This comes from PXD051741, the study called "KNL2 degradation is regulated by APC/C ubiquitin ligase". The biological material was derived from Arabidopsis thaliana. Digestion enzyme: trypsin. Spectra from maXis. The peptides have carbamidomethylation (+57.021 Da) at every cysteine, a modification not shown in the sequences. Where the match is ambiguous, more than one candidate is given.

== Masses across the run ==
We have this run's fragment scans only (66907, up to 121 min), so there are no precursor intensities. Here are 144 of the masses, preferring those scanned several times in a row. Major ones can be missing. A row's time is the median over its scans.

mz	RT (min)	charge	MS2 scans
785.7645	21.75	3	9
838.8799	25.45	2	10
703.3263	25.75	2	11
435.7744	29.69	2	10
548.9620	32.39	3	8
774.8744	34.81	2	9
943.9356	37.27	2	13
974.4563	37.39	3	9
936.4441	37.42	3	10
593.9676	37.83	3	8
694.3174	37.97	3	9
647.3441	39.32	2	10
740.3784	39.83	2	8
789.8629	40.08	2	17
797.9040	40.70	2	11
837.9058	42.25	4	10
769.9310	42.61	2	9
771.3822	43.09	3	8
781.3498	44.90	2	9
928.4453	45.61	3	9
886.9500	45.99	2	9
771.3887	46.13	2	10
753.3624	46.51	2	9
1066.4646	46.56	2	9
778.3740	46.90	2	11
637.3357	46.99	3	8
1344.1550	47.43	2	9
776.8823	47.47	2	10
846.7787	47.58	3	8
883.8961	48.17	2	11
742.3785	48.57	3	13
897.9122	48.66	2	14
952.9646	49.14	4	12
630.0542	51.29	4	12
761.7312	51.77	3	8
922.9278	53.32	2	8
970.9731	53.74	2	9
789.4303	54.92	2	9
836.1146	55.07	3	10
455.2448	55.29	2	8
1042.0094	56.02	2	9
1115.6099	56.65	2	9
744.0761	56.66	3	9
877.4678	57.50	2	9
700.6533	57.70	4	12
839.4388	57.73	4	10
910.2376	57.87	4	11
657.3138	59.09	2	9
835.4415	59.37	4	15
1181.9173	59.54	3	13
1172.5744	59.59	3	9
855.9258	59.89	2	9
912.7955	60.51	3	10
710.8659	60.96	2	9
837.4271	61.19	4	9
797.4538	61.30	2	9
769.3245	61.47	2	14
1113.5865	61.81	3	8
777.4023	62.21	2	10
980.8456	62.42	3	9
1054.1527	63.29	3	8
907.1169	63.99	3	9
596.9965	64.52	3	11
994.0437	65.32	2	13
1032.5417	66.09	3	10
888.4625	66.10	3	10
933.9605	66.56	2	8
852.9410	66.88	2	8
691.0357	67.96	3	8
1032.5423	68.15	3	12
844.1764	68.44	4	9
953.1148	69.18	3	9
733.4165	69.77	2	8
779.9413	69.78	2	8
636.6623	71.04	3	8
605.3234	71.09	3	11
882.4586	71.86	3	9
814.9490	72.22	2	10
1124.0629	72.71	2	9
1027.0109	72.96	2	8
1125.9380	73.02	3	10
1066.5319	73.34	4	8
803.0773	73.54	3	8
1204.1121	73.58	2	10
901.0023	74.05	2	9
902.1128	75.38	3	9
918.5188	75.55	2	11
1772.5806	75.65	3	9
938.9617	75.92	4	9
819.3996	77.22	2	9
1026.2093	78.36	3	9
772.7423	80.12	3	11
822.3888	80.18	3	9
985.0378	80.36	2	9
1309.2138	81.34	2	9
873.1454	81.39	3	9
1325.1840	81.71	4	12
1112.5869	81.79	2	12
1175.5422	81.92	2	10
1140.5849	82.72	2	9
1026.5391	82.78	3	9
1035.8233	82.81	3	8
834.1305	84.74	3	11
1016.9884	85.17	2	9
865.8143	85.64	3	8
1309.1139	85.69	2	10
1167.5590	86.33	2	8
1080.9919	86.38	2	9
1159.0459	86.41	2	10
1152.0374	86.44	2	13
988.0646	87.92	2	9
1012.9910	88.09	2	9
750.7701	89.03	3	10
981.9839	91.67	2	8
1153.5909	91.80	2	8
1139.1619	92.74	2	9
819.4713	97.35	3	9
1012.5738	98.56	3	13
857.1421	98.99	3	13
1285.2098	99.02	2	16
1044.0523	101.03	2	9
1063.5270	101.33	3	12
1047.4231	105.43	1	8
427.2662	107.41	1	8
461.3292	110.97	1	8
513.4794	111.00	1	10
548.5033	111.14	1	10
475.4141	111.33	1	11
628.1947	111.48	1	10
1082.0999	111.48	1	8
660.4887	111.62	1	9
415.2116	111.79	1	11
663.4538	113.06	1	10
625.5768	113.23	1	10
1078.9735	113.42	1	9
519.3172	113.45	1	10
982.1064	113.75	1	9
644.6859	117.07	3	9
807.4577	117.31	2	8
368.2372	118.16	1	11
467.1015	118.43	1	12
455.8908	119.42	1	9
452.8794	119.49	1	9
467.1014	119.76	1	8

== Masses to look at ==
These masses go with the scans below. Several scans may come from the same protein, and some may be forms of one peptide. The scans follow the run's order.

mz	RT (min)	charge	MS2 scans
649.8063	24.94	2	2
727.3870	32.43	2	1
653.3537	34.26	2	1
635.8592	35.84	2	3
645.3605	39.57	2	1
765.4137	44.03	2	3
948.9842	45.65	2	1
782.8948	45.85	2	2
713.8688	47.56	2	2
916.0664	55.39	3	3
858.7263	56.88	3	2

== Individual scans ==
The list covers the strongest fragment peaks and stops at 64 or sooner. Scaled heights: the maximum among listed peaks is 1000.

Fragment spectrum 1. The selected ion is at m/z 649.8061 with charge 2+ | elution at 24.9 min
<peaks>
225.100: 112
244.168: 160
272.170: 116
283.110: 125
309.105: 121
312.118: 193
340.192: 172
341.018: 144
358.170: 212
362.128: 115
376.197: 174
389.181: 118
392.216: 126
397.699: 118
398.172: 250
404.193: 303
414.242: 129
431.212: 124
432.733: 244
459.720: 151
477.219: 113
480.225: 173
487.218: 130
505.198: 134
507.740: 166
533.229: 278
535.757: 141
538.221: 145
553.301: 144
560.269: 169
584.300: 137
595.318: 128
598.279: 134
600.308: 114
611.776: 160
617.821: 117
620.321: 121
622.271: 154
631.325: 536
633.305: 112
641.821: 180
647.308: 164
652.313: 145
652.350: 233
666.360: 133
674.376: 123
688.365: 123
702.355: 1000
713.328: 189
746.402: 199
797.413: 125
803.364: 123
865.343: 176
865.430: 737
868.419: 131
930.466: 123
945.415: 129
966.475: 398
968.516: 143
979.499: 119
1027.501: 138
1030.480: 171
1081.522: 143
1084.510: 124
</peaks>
Fragment ions: 244.168 is y2 +PK; 404.193 is y3 +C; 631.325 is y5 +NI; 702.355 is y6 +A; 865.430 is y7 +Y; 966.475 is y8 +T
Proposed peptides: {"GSSTTYANICPK": "confident, 99%"}
Protein: CDT1-like protein b (CDT1B, Q9M1S9)

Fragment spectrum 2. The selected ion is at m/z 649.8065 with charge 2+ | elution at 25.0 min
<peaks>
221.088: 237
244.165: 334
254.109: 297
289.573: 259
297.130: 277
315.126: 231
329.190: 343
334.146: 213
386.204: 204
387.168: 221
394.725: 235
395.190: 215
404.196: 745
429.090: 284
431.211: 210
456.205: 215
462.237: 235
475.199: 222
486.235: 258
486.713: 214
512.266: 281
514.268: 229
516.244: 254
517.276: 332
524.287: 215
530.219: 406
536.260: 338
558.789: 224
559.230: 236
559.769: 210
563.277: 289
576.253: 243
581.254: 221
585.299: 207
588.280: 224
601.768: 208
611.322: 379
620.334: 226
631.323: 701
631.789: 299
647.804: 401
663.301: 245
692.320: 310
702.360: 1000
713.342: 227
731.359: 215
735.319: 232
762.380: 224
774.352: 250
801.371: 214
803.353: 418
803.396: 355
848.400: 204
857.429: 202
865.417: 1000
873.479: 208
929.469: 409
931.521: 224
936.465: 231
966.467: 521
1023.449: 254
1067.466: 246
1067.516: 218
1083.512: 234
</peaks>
The same precursor as scan 1 and at about the same time. The peaks in common include scan 1's y2, y3, y5, y6, y7 and y8.
Fragment ions: 244.165 is y2 +PK; 404.196 is y3 +C; 517.276 is y4 +I; 631.323 is y5 +N; 702.360 is y6 +A; 865.417 is y7 +Y; 966.467 is y8 +T; 1067.516 is y9 +T; 387.168 is y3-NH3; 848.400 is y7-NH3; 315.126 is b4-H2O; 462.237 is int(YANI)
Proposed peptides: {"GSSTTYANICPK": "confident, 99%"}
Protein: CDT1-like protein b (CDT1B, Q9M1S9)

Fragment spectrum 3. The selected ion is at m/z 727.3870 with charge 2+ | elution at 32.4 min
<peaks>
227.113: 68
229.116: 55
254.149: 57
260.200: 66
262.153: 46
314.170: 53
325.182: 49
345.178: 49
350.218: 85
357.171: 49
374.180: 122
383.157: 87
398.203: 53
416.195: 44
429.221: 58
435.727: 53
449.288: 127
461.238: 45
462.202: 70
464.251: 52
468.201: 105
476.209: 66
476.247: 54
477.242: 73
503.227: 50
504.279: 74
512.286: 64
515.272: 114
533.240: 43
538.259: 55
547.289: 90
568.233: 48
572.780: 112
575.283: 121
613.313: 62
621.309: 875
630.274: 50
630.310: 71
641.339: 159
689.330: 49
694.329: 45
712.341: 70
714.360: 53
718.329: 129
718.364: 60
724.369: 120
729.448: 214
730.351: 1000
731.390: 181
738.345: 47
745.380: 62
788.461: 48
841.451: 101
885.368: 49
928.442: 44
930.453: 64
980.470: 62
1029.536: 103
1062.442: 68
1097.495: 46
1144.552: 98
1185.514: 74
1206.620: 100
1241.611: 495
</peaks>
Fragment ions: 262.153 is y2 +SR; 504.279 is y4 +IE; 641.339 is y5 +H; 841.451 is y7 +LS; 1029.536 is y9 +ST; 515.272 is y9^2; 1144.552 is y10 +D; 572.780 is y10^2; 1241.611 is y11 +P; 621.309 is y11^2; 613.313 is b6
Proposed peptides: {"VIPDSTLSHIESR": "confident, 99%"}
Protein: CDT1-like protein b (CDT1B, Q9M1S9)

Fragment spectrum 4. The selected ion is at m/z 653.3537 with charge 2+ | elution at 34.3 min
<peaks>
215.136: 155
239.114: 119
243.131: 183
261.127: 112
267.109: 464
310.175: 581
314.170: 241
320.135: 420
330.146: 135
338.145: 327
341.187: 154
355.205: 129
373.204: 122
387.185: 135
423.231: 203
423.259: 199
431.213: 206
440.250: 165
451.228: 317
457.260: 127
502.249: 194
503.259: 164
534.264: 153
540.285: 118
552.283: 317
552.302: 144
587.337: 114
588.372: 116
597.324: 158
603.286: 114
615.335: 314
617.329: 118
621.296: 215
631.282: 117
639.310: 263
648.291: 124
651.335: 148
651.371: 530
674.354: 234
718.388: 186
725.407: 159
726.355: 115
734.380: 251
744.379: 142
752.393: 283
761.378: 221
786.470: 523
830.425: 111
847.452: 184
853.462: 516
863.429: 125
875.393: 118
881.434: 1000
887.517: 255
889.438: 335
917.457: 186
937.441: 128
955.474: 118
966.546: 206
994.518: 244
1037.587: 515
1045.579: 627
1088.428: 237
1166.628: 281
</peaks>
Fragment ions: 588.372 is y5; 786.470 is y7 +PT; 887.517 is y8 +T; 1045.579 is y10 +SA; 261.127 is b2 +LM[+15.9949]; 330.146 is b3-H2O
Proposed peptides: {"LM[+15.9949]SATPTLQLSK": "probable, 90%"}
Protein: CDT1-like protein b (CDT1B, Q9M1S9)
Likely interfering peptide: HEAITSLEIYK, charge 2, m/z 652.35; its peaks: 267.109 is b2; 310.175 is y2; 338.145 is b3; 423.259 is y3; 451.228 is b4; 552.302 is y4; 639.310 is b6; 752.393 is b7; 853.462 is y7; 881.434 is b8; 966.546 is y8; 994.518 is b9; 1037.587 is y9; 1166.628 is y10

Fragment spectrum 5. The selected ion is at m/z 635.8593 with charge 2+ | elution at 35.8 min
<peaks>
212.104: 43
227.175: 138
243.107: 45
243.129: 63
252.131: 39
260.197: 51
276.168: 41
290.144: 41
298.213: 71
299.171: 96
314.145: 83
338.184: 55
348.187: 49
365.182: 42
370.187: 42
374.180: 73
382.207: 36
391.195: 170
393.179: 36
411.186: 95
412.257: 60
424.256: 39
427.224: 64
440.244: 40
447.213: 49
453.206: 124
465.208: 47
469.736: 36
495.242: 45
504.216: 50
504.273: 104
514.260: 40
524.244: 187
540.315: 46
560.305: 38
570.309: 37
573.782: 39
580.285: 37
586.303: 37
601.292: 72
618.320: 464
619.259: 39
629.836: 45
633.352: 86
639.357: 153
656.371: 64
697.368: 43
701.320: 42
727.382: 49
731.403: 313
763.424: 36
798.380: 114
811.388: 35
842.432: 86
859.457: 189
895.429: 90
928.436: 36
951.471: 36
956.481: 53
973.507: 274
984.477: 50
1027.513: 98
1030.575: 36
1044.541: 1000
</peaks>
Fragment ions: 290.144 is y2 +DR; 391.195 is y3 +T; 504.273 is y4 +I; 618.320 is y5 +N; 731.403 is y6 +I; 859.457 is y7 +Q; 973.507 is y8 +N; 1044.541 is y9 +A; 227.175 is b2 +II; 298.213 is b3 +A; 412.257 is b4 +N; 540.315 is b5 +Q; 601.292 is y5-NH3; 842.432 is y7-NH3; 956.481 is y8-NH3; 1027.513 is y9-NH3; 514.260 is y9-NH3^2; 570.309 is y10-H2O^2; 243.107 is int(NQ); 299.171 is int(IAN); 314.145 is int(ANQ)
Proposed peptides: {"IIANQINITDR": "confident, 99%"}
Protein: CDT1-like protein b (CDT1B, Q9M1S9)

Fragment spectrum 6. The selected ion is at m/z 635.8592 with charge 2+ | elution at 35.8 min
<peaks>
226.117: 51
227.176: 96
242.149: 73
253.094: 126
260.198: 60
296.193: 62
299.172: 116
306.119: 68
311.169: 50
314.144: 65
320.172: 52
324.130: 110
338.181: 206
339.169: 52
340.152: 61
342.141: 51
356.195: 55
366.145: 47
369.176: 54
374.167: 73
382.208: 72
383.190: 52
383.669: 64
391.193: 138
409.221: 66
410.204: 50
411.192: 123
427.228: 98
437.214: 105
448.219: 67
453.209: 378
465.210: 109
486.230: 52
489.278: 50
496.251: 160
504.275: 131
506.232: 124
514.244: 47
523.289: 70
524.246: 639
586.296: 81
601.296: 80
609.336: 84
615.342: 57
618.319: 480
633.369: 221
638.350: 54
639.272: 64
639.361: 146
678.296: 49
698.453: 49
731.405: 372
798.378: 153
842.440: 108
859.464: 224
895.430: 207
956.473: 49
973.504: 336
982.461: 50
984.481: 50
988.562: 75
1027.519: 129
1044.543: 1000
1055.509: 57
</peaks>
The same precursor as scan 5 and at about the same time. Recurring here: that scan's b2, y3, y4, y5, y6, y7, y8 and y9.
Fragment ions: 391.193 is y3 +TDR; 504.275 is y4 +I; 618.319 is y5 +N; 731.405 is y6 +I; 859.464 is y7 +Q; 973.504 is y8 +N; 1044.543 is y9 +A; 227.176 is b2 +II; 374.167 is y3-NH3; 601.296 is y5-NH3; 842.440 is y7-NH3; 956.473 is y8-NH3; 1027.519 is y9-NH3; 523.289 is b5-NH3; 299.172 is int(IAN); 314.144 is int(ANQ); 356.195 is int(NQI); 427.228 is int(IANQ)
Proposed peptides: {"IIANQINITDR": "confident, 99%"}
Protein: CDT1-like protein b (CDT1B, Q9M1S9)

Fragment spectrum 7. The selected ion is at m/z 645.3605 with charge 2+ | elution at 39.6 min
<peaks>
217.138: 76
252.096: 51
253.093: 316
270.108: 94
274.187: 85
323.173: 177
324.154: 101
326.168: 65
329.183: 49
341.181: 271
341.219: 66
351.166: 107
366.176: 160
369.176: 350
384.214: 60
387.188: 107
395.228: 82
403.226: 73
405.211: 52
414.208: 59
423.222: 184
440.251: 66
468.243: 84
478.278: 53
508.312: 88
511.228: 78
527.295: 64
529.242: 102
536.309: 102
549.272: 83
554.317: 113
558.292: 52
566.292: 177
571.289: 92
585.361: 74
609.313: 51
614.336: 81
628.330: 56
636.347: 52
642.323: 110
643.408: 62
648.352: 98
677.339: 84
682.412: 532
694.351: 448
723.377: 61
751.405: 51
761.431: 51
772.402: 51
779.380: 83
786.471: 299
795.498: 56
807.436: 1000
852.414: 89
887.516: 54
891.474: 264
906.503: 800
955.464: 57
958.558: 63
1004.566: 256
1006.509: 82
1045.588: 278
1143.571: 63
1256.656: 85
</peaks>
Against scan 4, this peptide measures about 15.99 Da lighter. Shared peaks include scan 4's y7, y8 and y10.
Fragment ions: 786.471 is y7; 887.516 is y8 +T; 958.558 is y9 +A; 1045.588 is y10 +S; 217.138 is a2; 636.347 is precursor-H2O^2
Proposed peptides: {"LMSATPTLQLSK": "probable, 90%"}
Protein: CDT1-like protein b (CDT1B, Q9M1S9)

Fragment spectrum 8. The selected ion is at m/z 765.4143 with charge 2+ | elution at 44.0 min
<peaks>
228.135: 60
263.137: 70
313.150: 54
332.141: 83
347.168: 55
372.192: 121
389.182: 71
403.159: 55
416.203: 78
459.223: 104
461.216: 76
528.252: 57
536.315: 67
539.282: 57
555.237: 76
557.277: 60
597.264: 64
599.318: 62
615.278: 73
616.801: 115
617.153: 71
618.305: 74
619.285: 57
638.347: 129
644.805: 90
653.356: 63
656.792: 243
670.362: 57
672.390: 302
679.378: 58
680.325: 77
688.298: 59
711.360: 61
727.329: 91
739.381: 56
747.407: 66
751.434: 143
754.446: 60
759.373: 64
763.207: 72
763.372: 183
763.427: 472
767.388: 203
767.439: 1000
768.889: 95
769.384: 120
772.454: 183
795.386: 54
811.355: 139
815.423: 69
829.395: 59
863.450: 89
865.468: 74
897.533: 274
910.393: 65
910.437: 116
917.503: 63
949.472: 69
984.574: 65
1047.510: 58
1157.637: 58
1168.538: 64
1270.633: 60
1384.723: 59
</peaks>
Fragment ions: 672.390 is y6; 897.533 is y8 +PK; 984.574 is y9 +S; 653.356 is y12^2 +FSS; 372.192 is b3 +[-17.0265]-QIF; 459.223 is b4 +S; 1270.633 is b12; 528.252 is b5-H2O; 615.278 is b6-H2O
Proposed peptides: {"[-17.0265]-QIFSSSPKPESVIK": "confident, 99%"}
Protein: CDT1-like protein b (CDT1B, Q9M1S9)

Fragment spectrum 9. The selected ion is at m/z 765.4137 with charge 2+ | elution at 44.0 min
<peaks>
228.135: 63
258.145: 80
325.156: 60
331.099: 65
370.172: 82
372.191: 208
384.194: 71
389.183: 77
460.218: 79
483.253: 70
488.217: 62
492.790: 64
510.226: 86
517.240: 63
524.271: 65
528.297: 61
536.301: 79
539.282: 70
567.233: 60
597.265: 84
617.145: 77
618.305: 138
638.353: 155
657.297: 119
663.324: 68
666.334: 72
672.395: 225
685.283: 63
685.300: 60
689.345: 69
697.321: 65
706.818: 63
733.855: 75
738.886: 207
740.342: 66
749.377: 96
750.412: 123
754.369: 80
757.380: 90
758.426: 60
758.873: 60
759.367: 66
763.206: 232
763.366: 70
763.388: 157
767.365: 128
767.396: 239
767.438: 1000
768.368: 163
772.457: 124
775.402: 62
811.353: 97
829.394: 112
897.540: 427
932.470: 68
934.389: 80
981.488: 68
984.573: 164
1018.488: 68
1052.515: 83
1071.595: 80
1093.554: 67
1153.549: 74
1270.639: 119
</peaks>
Same precursor as scan 8 and at about the same time. Recurring here: that scan's b3, b12, y6, y8 and y9.
Fragment ions: 672.395 is y6; 897.540 is y8 +PK; 984.573 is y9 +S; 492.790 is y9^2; 1071.595 is y10 +S; 536.301 is y10^2; 372.191 is b3 +[-17.0265]-QIF; 1270.639 is b12; 1153.549 is b11-H2O
Proposed peptides: {"[-17.0265]-QIFSSSPKPESVIK": "probable, 90%"}
Protein: CDT1-like protein b (CDT1B, Q9M1S9)

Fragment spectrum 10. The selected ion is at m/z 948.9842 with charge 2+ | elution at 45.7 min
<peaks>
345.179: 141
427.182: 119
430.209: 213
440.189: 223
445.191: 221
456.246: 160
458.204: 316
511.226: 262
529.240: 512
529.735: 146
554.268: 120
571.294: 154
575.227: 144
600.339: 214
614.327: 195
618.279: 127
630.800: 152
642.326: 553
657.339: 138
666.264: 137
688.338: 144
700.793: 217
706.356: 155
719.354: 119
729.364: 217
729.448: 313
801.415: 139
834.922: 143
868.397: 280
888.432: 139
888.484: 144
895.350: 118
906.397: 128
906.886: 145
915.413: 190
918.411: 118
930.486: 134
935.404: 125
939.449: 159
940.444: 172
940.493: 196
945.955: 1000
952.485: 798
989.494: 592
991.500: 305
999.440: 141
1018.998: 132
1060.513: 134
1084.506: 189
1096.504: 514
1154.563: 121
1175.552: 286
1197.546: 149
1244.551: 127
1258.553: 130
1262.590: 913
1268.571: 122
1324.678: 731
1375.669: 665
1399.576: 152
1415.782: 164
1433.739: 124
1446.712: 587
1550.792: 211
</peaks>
Fragment ions: 614.327 is y11^2; 1324.678 is y12 +P; 834.922 is y15^2 +SEK; 445.191 is b4; 427.182 is b4-H2O
Proposed peptides: {"IDSEKPVMVSESLFSTK": "probable, 90%"}
Protein: CDT1-like protein b (CDT1B, Q9M1S9)

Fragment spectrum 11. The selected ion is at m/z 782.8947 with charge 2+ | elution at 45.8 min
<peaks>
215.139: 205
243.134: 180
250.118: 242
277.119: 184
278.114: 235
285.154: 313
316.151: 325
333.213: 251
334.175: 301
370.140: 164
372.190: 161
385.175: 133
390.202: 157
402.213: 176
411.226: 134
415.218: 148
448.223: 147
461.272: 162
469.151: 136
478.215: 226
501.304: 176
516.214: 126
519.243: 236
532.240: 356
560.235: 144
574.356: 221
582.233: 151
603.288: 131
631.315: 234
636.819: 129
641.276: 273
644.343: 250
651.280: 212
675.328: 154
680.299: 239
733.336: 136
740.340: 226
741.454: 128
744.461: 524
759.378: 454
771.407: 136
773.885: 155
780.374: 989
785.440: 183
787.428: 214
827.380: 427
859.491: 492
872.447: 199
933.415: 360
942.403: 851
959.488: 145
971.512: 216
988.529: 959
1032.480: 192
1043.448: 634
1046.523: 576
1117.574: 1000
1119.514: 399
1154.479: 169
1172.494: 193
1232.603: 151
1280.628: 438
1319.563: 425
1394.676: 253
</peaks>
Fragment ions: 333.213 is y3 +SVK; 461.272 is y4 +Q; 574.356 is y5 +L; 744.461 is y7 +GL; 859.491 is y8 +D; 988.529 is y9 +E; 1117.574 is y10 +E; 1280.628 is y11 +Y; 1394.676 is y12 +N; 285.154 is b3 +GIN; 448.223 is b4 +Y; 971.512 is y9-NH3; 560.235 is b5-NH3; 773.885 is precursor-H2O^2
Proposed peptides: {"GINYEEDGLLQSVK": "confident, 99%"}
Protein: CDT1-like protein b (CDT1B, Q9M1S9)
Likely interfering peptide: ELFETDSVYDSEK, charge 2, m/z 781.35; its peaks: 243.134 is b2; 390.202 is b3; 478.215 is y4; 519.243 is b4; 641.276 is y5; 827.380 is y7; 942.403 is y8; 1043.448 is y9; 1172.494 is y10; 1319.563 is y11

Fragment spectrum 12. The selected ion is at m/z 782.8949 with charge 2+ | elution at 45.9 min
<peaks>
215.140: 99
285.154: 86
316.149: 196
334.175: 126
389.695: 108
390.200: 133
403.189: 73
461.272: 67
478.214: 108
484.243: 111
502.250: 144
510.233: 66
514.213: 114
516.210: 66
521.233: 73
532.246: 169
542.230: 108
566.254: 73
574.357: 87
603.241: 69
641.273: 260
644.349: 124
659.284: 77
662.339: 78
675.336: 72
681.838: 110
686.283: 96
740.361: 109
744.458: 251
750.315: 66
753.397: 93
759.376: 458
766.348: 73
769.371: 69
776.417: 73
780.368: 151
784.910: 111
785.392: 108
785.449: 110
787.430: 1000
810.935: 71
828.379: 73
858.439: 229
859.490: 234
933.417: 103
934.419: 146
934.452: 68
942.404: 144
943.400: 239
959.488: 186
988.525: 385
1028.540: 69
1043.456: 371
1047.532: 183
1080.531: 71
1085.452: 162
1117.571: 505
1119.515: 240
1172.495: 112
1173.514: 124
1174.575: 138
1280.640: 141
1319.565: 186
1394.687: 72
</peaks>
Same precursor as scan 11 and at about the same time. Shared peaks include scan 11's y4, y5, y7, y8, y9, y10, y11 and y12.
Fragment ions: 461.272 is y4; 574.357 is y5 +L; 744.458 is y7 +GL; 859.490 is y8 +D; 988.525 is y9 +E; 1117.571 is y10 +E; 1280.640 is y11 +Y; 1394.687 is y12 +N; 285.154 is b3 +GIN
Proposed peptides: {"GINYEEDGLLQSVK": "confident, 99%"}
Protein: CDT1-like protein b (CDT1B, Q9M1S9)
Likely interfering peptide: ELFETDSVYDSEK, charge 2, m/z 781.35; its peaks: 390.200 is b3; 478.214 is y4; 641.273 is y5; 942.404 is y8; 1043.456 is y9; 1172.495 is y10; 1319.565 is y11

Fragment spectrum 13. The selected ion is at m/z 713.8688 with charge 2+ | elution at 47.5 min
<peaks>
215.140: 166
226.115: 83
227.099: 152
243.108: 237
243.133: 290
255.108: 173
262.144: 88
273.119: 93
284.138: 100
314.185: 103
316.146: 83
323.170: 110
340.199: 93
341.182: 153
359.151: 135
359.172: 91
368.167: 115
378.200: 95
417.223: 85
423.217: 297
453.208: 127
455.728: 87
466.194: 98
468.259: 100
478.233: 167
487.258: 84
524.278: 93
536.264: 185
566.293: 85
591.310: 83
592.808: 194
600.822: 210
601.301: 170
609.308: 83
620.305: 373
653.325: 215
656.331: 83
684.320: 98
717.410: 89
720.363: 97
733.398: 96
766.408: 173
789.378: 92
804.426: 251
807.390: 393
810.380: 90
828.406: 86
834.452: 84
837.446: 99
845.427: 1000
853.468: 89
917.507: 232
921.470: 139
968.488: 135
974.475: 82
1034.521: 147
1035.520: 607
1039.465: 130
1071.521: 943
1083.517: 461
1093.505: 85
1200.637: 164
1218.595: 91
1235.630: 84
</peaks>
Fragment ions: 487.258 is y4; 601.301 is y5 +N; 845.427 is y7 +PF; 423.217 is y7^2; 974.475 is y8 +E; 1071.521 is y9 +P; 536.264 is y9^2; 592.808 is y10^2 +L; 243.133 is b2 +EL; 828.406 is y7-NH3; 215.140 is a2; 359.172 is int(PFN)
Proposed peptides: {"ELLPEPFNSPQR": "confident, 99%"}
Protein: CDT1-like protein b (CDT1B, Q9M1S9)
Likely interfering peptide: AGNVDMALSLYDR, charge 2, m/z 712.84; its peaks: 243.108 is b3; 453.208 is y3; 566.293 is y4; 653.325 is y5; 766.408 is y6; 837.446 is y7; 968.488 is y8; 1083.517 is y9

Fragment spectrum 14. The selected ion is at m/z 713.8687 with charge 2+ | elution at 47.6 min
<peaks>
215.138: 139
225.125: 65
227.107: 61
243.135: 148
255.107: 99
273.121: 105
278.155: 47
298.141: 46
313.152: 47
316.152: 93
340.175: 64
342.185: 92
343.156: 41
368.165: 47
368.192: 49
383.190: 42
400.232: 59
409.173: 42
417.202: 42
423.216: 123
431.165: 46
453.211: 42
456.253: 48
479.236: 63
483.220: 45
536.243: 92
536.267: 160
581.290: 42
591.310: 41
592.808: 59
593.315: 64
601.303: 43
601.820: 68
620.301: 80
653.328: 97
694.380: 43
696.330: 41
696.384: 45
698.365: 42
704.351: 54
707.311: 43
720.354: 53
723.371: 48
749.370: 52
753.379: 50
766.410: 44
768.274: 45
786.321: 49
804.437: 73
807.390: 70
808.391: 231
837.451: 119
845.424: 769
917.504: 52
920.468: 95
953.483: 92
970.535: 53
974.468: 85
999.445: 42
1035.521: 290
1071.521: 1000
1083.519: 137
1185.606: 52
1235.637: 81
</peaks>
The same precursor as scan 13 and at about the same time. Recurring here: that scan's b2, y5, y7, y7^2, y8, y9, y9^2 and y10^2.
Fragment ions: 400.232 is y3 +PQR; 601.303 is y5 +NS; 845.424 is y7 +PF; 423.216 is y7^2; 974.468 is y8 +E; 1071.521 is y9 +P; 536.267 is y9^2; 592.808 is y10^2 +L; 243.135 is b2 +EL; 225.125 is b2-H2O; 215.138 is a2; 313.152 is int(SPQ); 593.315 is y10^2 iso1
Proposed peptides: {"ELLPEPFNSPQR": "confident, 99%"}
Protein: CDT1-like protein b (CDT1B, Q9M1S9)
Likely interfering peptide: AGNVDMALSLYDR, charge 2, m/z 712.84; its peaks: 453.211 is y3; 653.328 is y5; 766.410 is y6; 837.451 is y7; 1083.519 is y9

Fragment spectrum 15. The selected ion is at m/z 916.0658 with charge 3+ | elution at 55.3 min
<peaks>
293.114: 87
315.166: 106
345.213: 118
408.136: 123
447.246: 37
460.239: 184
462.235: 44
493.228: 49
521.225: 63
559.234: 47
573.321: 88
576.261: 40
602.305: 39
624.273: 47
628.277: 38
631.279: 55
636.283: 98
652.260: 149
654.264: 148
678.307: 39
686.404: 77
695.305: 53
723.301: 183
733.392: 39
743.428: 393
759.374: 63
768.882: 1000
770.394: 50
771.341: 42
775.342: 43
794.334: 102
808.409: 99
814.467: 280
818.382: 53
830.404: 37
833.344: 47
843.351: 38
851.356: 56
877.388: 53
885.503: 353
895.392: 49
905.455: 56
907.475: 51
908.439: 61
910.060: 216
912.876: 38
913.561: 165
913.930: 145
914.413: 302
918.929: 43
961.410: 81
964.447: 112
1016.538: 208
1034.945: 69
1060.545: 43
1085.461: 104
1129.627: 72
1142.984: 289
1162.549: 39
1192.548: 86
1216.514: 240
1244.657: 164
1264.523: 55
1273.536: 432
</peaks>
Fragment ions: 877.388 is y8; 961.410 is y17^2; 1034.945 is y18^2 +F; 1085.461 is y19^2 +T; 1142.984 is y20^2 +D; 1216.514 is y21^2 +F; 1273.536 is y22^2 +N; 315.166 is b3 +SLN; 462.235 is b4 +F; 678.307 is b6 +DT; 1264.523 is y22-H2O^2; 910.060 is precursor-H2O^3
Proposed peptides: {"SLNFDTFEEDAIEKDDIGNESDDK": "probable, 90%"}
Protein: CDT1-like protein b (CDT1B, Q9M1S9)

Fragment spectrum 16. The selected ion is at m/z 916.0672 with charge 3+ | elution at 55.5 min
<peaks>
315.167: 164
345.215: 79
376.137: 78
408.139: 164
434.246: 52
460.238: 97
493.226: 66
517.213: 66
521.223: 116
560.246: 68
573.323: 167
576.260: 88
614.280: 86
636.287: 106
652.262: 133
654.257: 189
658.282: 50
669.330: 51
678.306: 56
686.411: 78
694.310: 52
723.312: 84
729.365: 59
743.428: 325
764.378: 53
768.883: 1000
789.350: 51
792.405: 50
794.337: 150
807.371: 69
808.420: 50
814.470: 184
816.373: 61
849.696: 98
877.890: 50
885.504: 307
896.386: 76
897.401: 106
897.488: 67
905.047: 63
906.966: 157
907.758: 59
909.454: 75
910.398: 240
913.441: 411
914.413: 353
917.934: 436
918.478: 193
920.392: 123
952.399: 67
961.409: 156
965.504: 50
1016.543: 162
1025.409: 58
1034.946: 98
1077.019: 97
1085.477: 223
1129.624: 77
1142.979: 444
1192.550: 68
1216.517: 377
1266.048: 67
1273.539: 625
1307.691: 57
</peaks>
Same precursor as scan 15 and at about the same time. Recurring here: scan 15's b3, b6, y17^2, y18^2, y19^2, y20^2, y21^2 and y22^2.
Fragment ions: 961.409 is y17^2; 1034.946 is y18^2 +F; 1085.477 is y19^2 +T; 1142.979 is y20^2 +D; 1216.517 is y21^2 +F; 1273.539 is y22^2 +N; 315.167 is b3 +SLN; 678.306 is b6 +FDT; 877.890 is b15^2; 952.399 is y17-H2O^2; 807.371 is b7-H2O; 910.398 is precursor-NH3^3
Proposed peptides: {"SLNFDTFEEDAIEKDDIGNESDDK": "probable, 90%"}
Protein: CDT1-like protein b (CDT1B, Q9M1S9)

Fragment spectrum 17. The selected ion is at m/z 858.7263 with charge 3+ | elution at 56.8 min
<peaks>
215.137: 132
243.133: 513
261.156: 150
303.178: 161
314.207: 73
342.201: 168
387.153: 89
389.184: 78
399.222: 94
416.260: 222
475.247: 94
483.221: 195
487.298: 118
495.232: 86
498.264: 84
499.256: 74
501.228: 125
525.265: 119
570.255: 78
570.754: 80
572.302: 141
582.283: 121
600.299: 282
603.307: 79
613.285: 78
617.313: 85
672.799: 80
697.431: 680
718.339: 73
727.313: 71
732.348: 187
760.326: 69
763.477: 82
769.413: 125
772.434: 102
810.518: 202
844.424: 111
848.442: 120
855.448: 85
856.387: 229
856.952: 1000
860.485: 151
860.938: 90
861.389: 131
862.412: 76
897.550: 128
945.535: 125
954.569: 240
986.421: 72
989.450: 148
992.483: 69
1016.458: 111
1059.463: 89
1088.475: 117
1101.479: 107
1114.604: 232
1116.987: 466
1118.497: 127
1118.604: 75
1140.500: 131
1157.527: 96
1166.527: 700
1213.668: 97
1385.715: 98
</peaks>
Fragment ions: 261.156 is y2 +NK; 475.247 is y4 +DV; 732.348 is y6 +EQ; 861.389 is y7 +E; 989.450 is y8 +Q; 495.232 is y8^2; 1118.497 is y9 +E; 1088.475 is y18^2; 1116.987 is y19^2 +G; 1166.527 is y20^2 +V; 243.133 is b2 +LE; 342.201 is b3 +V; 399.222 is b4 +G; 603.307 is b6 +GF; 718.339 is b7 +D; 986.421 is b17^2; 1157.527 is b20^2 +QDV; 1101.479 is y9-NH3; 215.137 is a2; 314.207 is a3; 387.153 is int(EQE)
Proposed peptides: {"LEVGGFDVHMEEIEQEEQDVNK": "confident, 99%"}
Protein: CDT1-like protein b (CDT1B, Q9M1S9)
Likely interfering peptide: TGGLGDVCGSLPIALAGR, charge 2, m/z 857.45; its peaks: 303.178 is y3; 416.260 is y4; 487.298 is y5; 501.228 is b6; 600.299 is b7; 697.431 is y7; 760.326 is b8; 810.518 is y8; 897.550 is y9; 954.569 is y10; 1114.604 is y11; 1213.668 is y12; 1385.715 is y14

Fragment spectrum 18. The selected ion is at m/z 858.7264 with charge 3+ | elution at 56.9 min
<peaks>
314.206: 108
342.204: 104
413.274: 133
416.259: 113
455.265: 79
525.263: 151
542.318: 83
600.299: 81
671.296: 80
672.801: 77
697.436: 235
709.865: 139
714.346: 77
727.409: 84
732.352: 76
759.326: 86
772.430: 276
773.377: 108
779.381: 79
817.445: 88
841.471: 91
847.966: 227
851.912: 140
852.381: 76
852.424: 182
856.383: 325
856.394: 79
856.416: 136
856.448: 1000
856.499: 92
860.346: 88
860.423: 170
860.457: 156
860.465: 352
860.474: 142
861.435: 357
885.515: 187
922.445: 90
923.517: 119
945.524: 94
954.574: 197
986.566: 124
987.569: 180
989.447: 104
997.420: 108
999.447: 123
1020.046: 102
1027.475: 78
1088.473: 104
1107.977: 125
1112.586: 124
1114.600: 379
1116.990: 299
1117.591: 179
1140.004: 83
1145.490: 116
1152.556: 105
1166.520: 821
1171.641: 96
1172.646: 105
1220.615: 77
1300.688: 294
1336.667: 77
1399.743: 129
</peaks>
The same precursor as scan 17 and at about the same time. Shared peaks include that scan's b3, y6, y8, y18^2, y19^2 and y20^2.
Fragment ions: 732.352 is y6; 989.447 is y8 +QE; 1088.473 is y18^2; 1116.990 is y19^2 +G; 1166.520 is y20^2 +V; 342.204 is b3 +LEV; 1107.977 is b19^2; 714.346 is y6-H2O; 314.206 is a3
Proposed peptides: {"LEVGGFDVHMEEIEQEEQDVNK": "probable, 90%"}
Protein: CDT1-like protein b (CDT1B, Q9M1S9)
Likely interfering peptide: TGGLGDVCGSLPIALAGR, charge 2, m/z 857.45; its peaks: 416.259 is y4; 600.299 is b7; 697.436 is y7; 954.574 is y10; 1114.600 is y11

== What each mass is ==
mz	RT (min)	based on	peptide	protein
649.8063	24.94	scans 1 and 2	GSSTTYANICPK	CDT1B
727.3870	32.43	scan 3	VIPDSTLSHIESR	CDT1B
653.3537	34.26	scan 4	LM[+15.9949]SATPTLQLSK	CDT1B
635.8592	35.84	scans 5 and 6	IIANQINITDR	CDT1B
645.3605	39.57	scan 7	LMSATPTLQLSK	CDT1B
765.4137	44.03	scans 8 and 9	[-17.0265]-QIFSSSPKPESVIK	CDT1B
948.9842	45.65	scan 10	IDSEKPVMVSESLFSTK	CDT1B
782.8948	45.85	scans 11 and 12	GINYEEDGLLQSVK	CDT1B
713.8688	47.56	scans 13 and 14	ELLPEPFNSPQR	CDT1B
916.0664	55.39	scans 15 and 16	SLNFDTFEEDAIEKDDIGNESDDK	CDT1B
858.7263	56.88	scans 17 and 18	LEVGGFDVHMEEIEQEEQDVNK	CDT1B

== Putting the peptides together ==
- Scans 1, 2, 3, 4, 5, 6, 7, 8, 9, 10, 11, 12, 13, 14, 15, 16, 17 and 18: 10 peptides of CDT1-like protein b (CDT1B, Q9M1S9). These scans cover residues 7-23, 32-45, 71-82, 172-183, 199-233, 255-266, 294-331 and 419-429 of its 486 residues.